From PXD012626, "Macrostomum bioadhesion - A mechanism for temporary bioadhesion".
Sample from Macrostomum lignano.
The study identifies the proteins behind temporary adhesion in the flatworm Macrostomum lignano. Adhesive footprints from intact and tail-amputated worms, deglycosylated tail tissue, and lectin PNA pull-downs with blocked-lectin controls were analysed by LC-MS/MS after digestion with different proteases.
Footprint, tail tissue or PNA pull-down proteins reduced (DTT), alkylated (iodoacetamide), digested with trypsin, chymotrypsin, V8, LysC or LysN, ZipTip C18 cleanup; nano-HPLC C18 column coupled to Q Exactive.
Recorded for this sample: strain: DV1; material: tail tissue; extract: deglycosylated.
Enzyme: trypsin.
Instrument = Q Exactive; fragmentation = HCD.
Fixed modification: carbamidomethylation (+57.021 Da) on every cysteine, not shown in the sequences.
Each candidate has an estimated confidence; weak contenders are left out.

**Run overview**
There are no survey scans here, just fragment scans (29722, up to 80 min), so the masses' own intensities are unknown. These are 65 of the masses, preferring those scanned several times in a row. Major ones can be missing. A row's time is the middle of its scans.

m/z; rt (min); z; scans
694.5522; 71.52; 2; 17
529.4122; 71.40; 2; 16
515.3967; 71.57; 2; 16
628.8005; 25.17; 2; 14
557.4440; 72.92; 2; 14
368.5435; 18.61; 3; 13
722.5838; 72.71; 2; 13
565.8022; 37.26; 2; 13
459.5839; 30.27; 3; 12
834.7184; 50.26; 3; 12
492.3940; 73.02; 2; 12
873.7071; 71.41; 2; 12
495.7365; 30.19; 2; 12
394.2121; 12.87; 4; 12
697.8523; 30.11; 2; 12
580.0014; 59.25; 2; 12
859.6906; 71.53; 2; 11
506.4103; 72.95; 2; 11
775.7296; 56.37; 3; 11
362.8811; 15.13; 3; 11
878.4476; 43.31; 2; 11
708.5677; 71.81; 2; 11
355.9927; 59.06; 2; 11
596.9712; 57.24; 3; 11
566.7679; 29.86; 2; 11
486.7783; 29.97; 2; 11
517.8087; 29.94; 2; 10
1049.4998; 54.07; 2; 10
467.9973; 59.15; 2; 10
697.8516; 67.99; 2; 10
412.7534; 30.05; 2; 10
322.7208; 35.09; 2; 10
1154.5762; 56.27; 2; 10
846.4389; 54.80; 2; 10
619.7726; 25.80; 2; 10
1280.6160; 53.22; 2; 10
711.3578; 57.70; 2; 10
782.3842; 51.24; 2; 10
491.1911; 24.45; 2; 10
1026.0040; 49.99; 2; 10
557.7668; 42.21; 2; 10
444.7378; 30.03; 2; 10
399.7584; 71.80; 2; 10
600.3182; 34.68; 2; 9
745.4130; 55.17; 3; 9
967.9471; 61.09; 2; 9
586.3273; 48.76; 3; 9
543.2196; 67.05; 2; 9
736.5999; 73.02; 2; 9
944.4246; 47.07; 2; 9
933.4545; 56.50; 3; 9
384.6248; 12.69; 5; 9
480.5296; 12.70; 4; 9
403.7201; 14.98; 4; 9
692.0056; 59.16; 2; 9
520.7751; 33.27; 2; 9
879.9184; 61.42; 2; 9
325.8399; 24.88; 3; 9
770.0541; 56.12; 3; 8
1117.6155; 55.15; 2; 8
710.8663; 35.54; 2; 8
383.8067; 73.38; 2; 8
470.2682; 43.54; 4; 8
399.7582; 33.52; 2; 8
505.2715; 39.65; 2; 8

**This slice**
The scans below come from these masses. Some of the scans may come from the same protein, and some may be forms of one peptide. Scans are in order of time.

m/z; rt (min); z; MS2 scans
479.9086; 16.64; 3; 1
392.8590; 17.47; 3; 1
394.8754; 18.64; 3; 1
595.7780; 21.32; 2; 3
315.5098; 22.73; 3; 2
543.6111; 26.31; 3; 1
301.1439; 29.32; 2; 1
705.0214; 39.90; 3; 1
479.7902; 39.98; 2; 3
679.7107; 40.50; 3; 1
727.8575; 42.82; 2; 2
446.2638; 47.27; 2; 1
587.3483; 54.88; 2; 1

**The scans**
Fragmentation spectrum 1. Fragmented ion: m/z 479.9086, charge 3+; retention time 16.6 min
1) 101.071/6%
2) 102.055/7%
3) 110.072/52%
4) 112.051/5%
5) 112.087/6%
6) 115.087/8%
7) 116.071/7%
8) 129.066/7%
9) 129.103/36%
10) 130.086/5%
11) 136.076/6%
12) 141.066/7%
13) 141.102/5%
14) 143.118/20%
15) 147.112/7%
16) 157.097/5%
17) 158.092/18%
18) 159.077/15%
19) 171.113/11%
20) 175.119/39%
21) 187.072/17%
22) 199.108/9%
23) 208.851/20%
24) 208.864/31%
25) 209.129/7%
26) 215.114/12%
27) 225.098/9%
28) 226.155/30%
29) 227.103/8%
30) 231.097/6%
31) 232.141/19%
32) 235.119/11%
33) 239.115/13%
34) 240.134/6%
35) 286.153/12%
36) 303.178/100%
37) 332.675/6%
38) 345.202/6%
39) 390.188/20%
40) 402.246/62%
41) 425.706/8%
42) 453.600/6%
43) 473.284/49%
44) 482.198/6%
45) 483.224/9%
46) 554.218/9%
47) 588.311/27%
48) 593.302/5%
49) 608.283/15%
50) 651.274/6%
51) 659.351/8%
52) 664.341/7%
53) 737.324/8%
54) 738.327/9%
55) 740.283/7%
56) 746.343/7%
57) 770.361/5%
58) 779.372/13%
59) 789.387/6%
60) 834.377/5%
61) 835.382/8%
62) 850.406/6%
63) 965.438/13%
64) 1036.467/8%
Peptide: KPHTEADADAVAGR
Match confidence: 0.99
Runners-up: none close
Protein: Nucleoporin_N domain-containing protein (BOX15_Mlig004589g1, A0A267FDV4)
Marked peaks:
* 101.071 = internal AG-CO
* 102.055 = Imm-E
* 110.072 = Imm-H
* 112.087 = Imm-R-NH3
* 129.066 = internal AG
* 143.118 = internal AV-CO
* 158.092 = y1-NH3
* 159.077 = internal AD-CO
* 171.113 = internal AV
* 175.119 = y1
* 187.072 = internal AD
* 209.129 = b2-NH3
* 215.114 = y2-NH3
* 226.155 = b2
* 231.097 = internal TE
* 232.141 = y2
* 235.119 = internal PH
* 239.115 = internal HT
* 286.153 = y3-NH3
* 303.178 = y3
* 332.675 = b6++
* 345.202 = b3-H2O
* 390.188 = b7++
* 402.246 = y4
* 425.706 = b8++
* 473.284 = y5
* 483.224 = b9++
* 588.311 = y6
* 593.302 = b5
* 651.274 = internal PHTEAD
* 659.351 = y7
* 664.341 = b6
* 779.372 = b7
* 850.406 = b8
* 965.438 = b9
* 1036.467 = b10

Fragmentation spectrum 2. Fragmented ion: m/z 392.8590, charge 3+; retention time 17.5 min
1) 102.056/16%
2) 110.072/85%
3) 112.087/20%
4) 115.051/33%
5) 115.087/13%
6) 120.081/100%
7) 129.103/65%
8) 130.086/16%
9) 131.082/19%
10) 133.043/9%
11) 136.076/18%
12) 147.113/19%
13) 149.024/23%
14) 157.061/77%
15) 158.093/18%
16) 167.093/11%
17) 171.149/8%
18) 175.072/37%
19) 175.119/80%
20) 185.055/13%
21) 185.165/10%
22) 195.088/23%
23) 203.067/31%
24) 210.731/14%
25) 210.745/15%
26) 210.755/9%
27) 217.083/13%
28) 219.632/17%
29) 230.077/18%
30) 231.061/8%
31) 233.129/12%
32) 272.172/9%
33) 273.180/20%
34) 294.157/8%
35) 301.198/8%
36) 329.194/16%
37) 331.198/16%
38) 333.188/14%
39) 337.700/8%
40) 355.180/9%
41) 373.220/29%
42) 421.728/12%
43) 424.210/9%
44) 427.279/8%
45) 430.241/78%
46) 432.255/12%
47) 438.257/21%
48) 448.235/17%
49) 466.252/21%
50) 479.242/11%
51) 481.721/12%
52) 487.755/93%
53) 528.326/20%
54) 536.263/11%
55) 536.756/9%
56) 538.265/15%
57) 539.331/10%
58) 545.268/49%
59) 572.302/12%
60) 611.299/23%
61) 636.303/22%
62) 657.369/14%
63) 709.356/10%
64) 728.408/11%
Peptide: not identified

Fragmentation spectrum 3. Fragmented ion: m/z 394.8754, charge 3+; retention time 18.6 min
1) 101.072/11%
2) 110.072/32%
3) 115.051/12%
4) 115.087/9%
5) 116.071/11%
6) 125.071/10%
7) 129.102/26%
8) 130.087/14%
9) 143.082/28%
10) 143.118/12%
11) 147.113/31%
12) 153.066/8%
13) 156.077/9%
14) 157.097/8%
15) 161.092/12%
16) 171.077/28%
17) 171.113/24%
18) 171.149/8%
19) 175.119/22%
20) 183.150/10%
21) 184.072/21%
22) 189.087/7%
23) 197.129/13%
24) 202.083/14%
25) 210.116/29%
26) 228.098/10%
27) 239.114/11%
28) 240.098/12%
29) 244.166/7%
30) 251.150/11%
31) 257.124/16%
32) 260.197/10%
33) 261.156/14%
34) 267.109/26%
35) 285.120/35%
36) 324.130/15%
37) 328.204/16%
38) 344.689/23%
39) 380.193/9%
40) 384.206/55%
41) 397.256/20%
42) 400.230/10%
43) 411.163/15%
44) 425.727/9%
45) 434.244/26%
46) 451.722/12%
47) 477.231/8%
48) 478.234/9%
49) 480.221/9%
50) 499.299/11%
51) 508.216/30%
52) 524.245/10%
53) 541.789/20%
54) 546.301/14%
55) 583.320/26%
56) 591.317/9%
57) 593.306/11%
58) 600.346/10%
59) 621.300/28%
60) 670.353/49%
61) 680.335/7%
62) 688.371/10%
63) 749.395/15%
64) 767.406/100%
Peptide: IGGSTPSGEHIK
Match confidence: 0.99
Runners-up: none close
Protein: Dolichyl-diphosphooligosaccharide--protein glycosyltransferase subunit STT3A (BOX15_Mlig008489g1, A0A267FFB6)
Marked peaks:
* 110.072 = Imm-H
* 129.102 = y1-H2O
* 130.087 = y1-NH3
* 143.118 = a2
* 147.113 = y1
* 171.113 = b2
* 184.072 = internal GGS-H2O
* 202.083 = internal GGS
* 260.197 = y2
* 324.130 = internal GEH
* 380.193 = internal EHI
* 384.206 = y7++
* 397.256 = y3
* 411.163 = internal SGEH
* 425.727 = y8-H2O++
* 508.216 = internal PSGEH
* 583.320 = y5
* 621.300 = internal PSGEHI
* 670.353 = y6
* 749.395 = y7-H2O
* 767.406 = y7

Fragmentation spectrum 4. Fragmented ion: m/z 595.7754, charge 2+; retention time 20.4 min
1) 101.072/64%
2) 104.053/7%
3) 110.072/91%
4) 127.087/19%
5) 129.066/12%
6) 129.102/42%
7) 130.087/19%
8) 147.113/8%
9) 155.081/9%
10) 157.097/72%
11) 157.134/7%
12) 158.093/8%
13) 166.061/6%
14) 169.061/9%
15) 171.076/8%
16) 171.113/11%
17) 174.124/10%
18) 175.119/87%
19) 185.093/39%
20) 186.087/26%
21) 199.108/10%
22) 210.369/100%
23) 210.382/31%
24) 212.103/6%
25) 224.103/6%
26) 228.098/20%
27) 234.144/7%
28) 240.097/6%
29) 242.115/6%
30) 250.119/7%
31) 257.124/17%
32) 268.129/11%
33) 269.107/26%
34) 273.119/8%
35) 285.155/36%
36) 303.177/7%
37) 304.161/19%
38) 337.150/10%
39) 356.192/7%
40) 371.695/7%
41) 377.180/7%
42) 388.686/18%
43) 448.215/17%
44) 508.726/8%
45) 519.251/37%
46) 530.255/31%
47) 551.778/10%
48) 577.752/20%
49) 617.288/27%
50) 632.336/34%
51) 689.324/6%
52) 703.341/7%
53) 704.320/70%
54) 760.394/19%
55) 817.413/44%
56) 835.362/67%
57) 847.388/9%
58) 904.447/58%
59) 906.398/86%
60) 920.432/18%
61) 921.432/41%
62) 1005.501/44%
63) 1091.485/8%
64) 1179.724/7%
Peptide: VGQAMSSPEER
Match confidence: 0.99
Runners-up: none close
Protein: Dolichyl-diphosphooligosaccharide--protein glycosyltransferase subunit STT3A (BOX15_Mlig008489g1, A0A267FFB6)
Marked peaks:
* 101.072 = Imm-Q
* 104.053 = Imm-M
* 129.102 = a2
* 157.097 = b2
* 158.093 = y1-NH3
* 175.119 = y1
* 257.124 = internal GQA
* 268.129 = b3-NH3
* 285.155 = b3
* 304.161 = y2
* 356.192 = b4
* 508.726 = y9-H2O++
* 530.255 = y4
* 617.288 = y5
* 704.320 = y6
* 835.362 = y7
* 906.398 = y8
* 1091.485 = y10

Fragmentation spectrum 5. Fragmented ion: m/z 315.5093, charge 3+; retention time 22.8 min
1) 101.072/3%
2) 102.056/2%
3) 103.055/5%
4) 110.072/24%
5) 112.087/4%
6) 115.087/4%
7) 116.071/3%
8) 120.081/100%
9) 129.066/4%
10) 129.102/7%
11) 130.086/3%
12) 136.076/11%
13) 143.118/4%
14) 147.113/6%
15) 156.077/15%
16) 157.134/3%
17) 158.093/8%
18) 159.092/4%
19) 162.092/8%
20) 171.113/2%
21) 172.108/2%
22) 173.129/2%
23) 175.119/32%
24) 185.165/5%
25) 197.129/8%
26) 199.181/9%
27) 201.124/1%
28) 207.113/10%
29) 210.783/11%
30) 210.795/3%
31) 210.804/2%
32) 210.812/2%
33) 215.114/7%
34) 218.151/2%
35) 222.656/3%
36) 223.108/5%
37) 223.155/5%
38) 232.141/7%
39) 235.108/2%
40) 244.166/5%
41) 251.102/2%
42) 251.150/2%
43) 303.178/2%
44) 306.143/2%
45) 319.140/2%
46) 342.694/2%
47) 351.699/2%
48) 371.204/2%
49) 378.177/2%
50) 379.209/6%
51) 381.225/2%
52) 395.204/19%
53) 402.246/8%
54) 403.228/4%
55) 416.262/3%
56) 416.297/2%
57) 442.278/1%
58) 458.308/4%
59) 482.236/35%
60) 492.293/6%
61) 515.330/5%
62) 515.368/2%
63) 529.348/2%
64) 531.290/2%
Peptide: no peptide assigned

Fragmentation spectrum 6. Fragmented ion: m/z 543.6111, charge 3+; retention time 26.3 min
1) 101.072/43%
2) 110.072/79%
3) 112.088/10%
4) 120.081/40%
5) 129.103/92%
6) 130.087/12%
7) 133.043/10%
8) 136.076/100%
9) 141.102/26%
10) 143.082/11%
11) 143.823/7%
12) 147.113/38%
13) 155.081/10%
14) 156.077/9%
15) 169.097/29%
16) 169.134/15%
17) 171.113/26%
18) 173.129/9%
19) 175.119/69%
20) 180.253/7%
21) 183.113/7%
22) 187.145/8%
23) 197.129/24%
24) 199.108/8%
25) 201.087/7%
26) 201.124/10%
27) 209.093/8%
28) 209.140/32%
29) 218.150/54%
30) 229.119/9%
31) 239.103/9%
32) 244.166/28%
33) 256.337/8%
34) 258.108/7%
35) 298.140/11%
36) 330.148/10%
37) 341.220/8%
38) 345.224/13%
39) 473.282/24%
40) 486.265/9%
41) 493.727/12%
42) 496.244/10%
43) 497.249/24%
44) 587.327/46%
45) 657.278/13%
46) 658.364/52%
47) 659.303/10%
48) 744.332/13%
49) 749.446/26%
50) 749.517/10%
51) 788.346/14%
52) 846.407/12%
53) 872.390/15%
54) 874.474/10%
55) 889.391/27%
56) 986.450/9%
Peptide: ISDHYQQVANQAVR
Match confidence: 0.99
Runners-up: none close
Protein: FAD-binding PCMH-type domain-containing protein (A0A1I8GWF4)
Marked peaks:
* 101.072 = Imm-Q
* 110.072 = Imm-H
* 112.088 = Imm-R-NH3
* 136.076 = Imm-Y
* 173.129 = a2
* 175.119 = y1
* 183.113 = b2-H2O
* 201.124 = b2
* 298.140 = b3-H2O
* 345.224 = y3
* 473.282 = y4
* 587.327 = y5
* 658.364 = y6
* 744.332 = b6
* 872.390 = b7

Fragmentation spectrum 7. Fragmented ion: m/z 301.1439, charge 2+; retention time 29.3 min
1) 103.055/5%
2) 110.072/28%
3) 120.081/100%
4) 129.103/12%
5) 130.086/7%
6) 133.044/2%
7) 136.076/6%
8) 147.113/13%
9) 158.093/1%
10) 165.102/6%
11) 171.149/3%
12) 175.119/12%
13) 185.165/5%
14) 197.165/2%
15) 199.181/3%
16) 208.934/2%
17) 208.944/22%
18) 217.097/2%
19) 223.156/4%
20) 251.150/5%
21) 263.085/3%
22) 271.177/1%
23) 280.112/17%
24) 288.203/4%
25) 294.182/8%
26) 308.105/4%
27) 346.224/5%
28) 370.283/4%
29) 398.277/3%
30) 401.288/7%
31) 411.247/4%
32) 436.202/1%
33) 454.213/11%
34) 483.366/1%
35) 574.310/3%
Peptide: unidentified

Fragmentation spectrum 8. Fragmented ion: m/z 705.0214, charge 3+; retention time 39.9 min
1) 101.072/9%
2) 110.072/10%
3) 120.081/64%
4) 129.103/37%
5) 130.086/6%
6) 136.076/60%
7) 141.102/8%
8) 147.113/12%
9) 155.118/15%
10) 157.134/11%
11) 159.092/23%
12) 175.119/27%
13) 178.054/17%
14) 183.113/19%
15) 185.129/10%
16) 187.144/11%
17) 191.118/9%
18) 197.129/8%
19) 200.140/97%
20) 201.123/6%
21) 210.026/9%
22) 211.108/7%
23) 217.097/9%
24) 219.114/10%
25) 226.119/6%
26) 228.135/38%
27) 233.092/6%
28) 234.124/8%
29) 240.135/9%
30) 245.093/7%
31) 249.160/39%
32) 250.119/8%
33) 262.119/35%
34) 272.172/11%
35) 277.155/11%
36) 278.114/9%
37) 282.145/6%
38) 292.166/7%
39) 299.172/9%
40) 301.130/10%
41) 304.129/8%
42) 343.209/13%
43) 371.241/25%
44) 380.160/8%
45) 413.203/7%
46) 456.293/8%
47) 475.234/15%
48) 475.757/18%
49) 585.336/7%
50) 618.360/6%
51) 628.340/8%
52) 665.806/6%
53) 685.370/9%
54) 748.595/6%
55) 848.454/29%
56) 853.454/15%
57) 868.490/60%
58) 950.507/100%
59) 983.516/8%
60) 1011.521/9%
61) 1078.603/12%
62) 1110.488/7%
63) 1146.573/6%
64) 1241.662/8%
Peptide: NLADGTWNYKPPQAADVPR
Match confidence: 0.99
Runners-up: none close
Protein: FAD-binding PCMH-type domain-containing protein (A0A1I8GWF4)
Marked peaks:
* 101.072 = Imm-Q
* 136.076 = Imm-Y
* 157.134 = internal LA-CO
* 159.092 = Imm-W
* 175.119 = y1
* 185.129 = internal LA
* 197.129 = internal VP
* 200.140 = a2
* 211.108 = b2-NH3
* 226.119 = internal PQ
* 228.135 = b2
* 250.119 = internal NY-CO
* 272.172 = y2
* 278.114 = internal NY
* 282.145 = b3-NH3
* 292.166 = internal YK
* 299.172 = b3
* 301.130 = internal WN
* 371.241 = y3
* 475.757 = y9++
* 628.340 = y6
* 853.454 = y8
* 950.507 = y9
* 1078.603 = y10
* 1241.662 = y11

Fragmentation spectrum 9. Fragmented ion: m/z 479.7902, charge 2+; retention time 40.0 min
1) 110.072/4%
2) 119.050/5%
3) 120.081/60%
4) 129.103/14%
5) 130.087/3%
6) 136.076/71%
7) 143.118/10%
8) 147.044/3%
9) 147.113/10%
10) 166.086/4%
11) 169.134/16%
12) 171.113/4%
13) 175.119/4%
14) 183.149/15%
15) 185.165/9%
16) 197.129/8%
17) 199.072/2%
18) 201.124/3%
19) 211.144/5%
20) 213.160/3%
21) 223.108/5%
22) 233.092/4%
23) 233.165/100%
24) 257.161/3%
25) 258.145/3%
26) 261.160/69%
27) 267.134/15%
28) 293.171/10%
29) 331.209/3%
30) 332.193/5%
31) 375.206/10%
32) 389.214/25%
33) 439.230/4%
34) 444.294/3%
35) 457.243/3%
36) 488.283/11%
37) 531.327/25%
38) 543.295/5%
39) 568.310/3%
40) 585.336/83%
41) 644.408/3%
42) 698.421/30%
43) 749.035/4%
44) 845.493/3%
Peptide: LFLPVGGQK
Match confidence: 0.99
Runners-up: none close
Protein: DUF667 domain-containing protein (A0A1I8JAC2)
Marked peaks:
* 120.081 = Imm-F
* 129.103 = y1-H2O
* 130.087 = y1-NH3
* 147.113 = y1
* 169.134 = internal PV-CO
* 183.149 = internal LP-CO
* 197.129 = internal PV
* 211.144 = internal LP
* 233.165 = a2
* 257.161 = y2-H2O
* 258.145 = y2-NH3
* 261.160 = b2
* 293.171 = y6++
* 332.193 = y3
* 389.214 = y4
* 439.230 = internal PVGGQ
* 488.283 = y5
* 568.310 = y6-NH3
* 585.336 = y6
* 698.421 = y7
* 845.493 = y8

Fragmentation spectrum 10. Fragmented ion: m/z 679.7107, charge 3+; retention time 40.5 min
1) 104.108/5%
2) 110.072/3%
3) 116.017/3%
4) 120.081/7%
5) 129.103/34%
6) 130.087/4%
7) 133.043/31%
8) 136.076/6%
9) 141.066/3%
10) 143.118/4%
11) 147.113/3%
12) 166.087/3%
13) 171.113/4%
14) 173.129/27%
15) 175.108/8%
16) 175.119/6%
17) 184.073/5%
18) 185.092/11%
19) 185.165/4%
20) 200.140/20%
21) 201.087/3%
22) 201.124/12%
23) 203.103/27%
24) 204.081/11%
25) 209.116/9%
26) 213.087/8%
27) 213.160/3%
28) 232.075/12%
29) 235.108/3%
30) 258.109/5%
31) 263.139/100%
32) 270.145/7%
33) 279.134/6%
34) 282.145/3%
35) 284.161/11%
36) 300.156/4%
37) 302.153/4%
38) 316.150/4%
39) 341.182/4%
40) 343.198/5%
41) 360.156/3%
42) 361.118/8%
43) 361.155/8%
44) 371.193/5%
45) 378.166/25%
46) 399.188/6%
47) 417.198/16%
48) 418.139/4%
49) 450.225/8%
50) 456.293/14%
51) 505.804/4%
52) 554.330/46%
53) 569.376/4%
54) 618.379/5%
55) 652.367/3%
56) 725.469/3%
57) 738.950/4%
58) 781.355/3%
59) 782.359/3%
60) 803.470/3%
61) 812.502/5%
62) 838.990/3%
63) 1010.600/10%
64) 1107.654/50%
Peptide: SLCAEGIAKPPTSGVIPIAR
Match confidence: 0.99
Runners-up: none close
Protein: FAD-binding PCMH-type domain-containing protein (A0A1I8GWF4)
Marked peaks:
* 133.043 = Imm-C(cam)
* 173.129 = a2
* 175.119 = y1
* 201.124 = b2
* 258.109 = internal AEG
* 282.145 = internal EGI-H2O
* 300.156 = internal EGI
* 361.118 = internal CAE
* 361.155 = b3
* 371.193 = internal AEGI
* 418.139 = internal CAEG
* 456.293 = y4
* 505.804 = y10++
* 554.330 = y11++
* 569.376 = y5
* 618.379 = y12++
* 725.469 = y7
* 738.950 = y15++
* 803.470 = y16++
* 812.502 = y8
* 838.990 = y17++
* 1010.600 = y10
* 1107.654 = y11

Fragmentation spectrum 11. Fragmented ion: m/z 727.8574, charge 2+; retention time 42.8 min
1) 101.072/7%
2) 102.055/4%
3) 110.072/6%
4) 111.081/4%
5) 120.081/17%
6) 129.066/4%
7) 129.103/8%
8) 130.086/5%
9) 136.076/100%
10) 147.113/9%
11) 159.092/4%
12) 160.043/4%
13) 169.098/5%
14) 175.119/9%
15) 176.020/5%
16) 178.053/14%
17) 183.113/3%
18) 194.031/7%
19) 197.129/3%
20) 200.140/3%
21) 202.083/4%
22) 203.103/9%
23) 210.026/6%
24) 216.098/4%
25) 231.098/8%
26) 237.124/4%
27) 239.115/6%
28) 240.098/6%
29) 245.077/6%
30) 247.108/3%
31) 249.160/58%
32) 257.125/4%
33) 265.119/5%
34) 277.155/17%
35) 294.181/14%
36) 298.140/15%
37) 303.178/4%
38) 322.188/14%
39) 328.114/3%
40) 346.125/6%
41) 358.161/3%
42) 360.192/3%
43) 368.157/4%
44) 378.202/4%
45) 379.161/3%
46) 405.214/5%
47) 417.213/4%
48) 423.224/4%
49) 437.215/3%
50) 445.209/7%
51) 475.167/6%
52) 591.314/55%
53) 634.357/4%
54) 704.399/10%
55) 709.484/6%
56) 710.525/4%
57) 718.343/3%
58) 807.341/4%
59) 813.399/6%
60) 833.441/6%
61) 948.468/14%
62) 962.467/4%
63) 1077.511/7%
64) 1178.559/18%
Peptide: LYTEDELPAEFK
Match confidence: 0.99
Runners-up: none close
Protein: DUF667 domain-containing protein (A0A1I8JAC2)
Marked peaks:
* 102.055 = Imm-E
* 120.081 = Imm-F
* 129.103 = y1-H2O
* 130.086 = y1-NH3
* 136.076 = Imm-Y
* 147.113 = y1
* 169.098 = internal PA
* 203.103 = internal TE-CO
* 231.098 = internal TE
* 237.124 = internal YT-CO
* 245.077 = internal ED
* 247.108 = internal YT-H2O
* 249.160 = a2
* 265.119 = internal YT
* 277.155 = b2
* 294.181 = y2
* 298.140 = internal PAE
* 328.114 = internal TED-H2O
* 346.125 = internal TED
* 358.161 = internal DEL
* 360.192 = b3-H2O
* 378.202 = b3
* 405.214 = y3-H2O
* 423.224 = y3
* 445.209 = internal PAEF
* 475.167 = internal TEDE
* 591.314 = y5
* 704.399 = y6
* 833.441 = y7
* 948.468 = y8
* 1077.511 = y9
* 1178.559 = y10

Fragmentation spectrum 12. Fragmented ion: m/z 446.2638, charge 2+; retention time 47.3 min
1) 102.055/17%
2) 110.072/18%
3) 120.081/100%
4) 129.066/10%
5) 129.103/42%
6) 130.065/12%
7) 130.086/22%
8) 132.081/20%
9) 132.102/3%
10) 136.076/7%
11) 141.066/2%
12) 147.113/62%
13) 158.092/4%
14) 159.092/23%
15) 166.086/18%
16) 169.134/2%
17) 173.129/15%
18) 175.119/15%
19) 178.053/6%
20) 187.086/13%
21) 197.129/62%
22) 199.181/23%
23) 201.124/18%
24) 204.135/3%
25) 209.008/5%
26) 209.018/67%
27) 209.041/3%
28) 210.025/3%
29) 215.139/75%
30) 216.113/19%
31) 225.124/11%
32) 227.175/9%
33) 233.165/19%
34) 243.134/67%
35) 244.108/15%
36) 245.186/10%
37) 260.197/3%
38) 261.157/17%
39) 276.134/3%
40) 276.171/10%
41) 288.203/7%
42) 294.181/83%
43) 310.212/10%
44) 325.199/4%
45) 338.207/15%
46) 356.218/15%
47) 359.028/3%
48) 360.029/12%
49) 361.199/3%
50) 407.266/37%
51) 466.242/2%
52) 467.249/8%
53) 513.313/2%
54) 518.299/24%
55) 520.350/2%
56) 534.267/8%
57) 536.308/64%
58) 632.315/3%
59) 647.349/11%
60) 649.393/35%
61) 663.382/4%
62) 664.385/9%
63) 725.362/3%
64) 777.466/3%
Peptide: ELIEIFK
Match confidence: 0.99
Runners-up: none close
Protein: FAD-binding PCMH-type domain-containing protein (A0A1I8GWF4)
Marked peaks:
* 102.055 = a1
* 120.081 = Imm-F
* 129.103 = y1-H2O
* 130.086 = y1-NH3
* 147.113 = y1
* 199.181 = internal LI-CO
* 215.139 = a2
* 225.124 = b2-H2O
* 227.175 = internal LI
* 243.134 = b2
* 276.171 = y2-H2O
* 294.181 = y2
* 325.199 = y5++
* 338.207 = b3-H2O
* 356.218 = b3
* 407.266 = y3
* 467.249 = b4-H2O
* 518.299 = y4-H2O
* 536.308 = y4
* 649.393 = y5

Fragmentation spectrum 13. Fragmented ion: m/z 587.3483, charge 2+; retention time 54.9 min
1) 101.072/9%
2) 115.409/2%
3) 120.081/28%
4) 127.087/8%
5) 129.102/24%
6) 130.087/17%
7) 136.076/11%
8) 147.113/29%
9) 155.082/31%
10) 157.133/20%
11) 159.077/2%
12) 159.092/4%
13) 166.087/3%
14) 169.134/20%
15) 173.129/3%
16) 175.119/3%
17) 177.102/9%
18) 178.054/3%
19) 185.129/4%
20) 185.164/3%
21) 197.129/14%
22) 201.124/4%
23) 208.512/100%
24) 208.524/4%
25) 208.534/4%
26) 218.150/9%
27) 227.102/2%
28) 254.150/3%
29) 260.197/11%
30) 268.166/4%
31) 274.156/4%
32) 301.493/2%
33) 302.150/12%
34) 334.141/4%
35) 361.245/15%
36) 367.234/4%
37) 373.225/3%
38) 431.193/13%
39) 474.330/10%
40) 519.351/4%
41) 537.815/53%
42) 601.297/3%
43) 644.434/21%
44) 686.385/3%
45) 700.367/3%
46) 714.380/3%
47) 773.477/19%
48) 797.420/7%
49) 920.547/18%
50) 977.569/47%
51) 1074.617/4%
Peptide: VPGFEGLLTLK
Match confidence: 0.99
Runners-up: none close
Protein: FAD-binding PCMH-type domain-containing protein (A0A1I8GWF4)
Marked peaks:
* 120.081 = Imm-F
* 127.087 = internal PG-CO
* 129.102 = y1-H2O
* 130.087 = y1-NH3
* 147.113 = y1
* 155.082 = internal PG
* 169.134 = a2
* 197.129 = b2
* 254.150 = b3
* 260.197 = y2
* 302.150 = internal PGF
* 334.141 = internal GFE
* 361.245 = y3
* 431.193 = internal PGFE
* 474.330 = y4
* 537.815 = y10++
* 601.297 = internal PGFEGL
* 644.434 = y6
* 700.367 = b7
* 773.477 = y7
* 920.547 = y8
* 977.569 = y9
* 1074.617 = y10

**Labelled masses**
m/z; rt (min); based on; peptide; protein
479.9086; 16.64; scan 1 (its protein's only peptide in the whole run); KPHTEADADAVAGR; Nucleoporin_N domain-containing protein (A0A267FDV4) (rests on one peptide)
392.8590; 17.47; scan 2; unknown; -
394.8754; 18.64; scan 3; IGGSTPSGEHIK; Dolichyl-diphosphooligosaccharide--protein glycosyltransferase subunit STT3A (A0A267FFB6)
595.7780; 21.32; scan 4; VGQAMSSPEER; Dolichyl-diphosphooligosaccharide--protein glycosyltransferase subunit STT3A (A0A267FFB6)
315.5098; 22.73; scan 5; unknown; -
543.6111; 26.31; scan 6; ISDHYQQVANQAVR; FAD-binding PCMH-type domain-containing protein (A0A1I8GWF4)
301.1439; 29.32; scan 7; unknown; -
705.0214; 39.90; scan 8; NLADGTWNYKPPQAADVPR; FAD-binding PCMH-type domain-containing protein (A0A1I8GWF4)
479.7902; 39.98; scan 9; LFLPVGGQK; DUF667 domain-containing protein (A0A1I8JAC2)
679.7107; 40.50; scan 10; SLCAEGIAKPPTSGVIPIAR; FAD-binding PCMH-type domain-containing protein (A0A1I8GWF4)
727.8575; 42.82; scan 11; LYTEDELPAEFK; DUF667 domain-containing protein (A0A1I8JAC2)
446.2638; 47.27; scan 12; ELIEIFK; FAD-binding PCMH-type domain-containing protein (A0A1I8GWF4)
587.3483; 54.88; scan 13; VPGFEGLLTLK; FAD-binding PCMH-type domain-containing protein (A0A1I8GWF4)

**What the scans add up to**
- Scans 3 and 4: 2 peptides of Dolichyl-diphosphooligosaccharide--protein glycosyltransferase subunit STT3A (BOX15_Mlig008489g1, A0A267FFB6). These scans cover residues 570-580 and 617-628 of its 719 residues.
- Scans 6, 8, 10, 12 and 13: 5 peptides of FAD-binding PCMH-type domain-containing protein (A0A1I8GWF4). These scans cover residues 189-208, 286-292, 307-320, 593-603 and 1187-1205 of its 1288 residues.
- Scans 9 and 11: 2 peptides of DUF667 domain-containing protein (A0A1I8JAC2). These scans cover residues 296-316 of its 330 residues.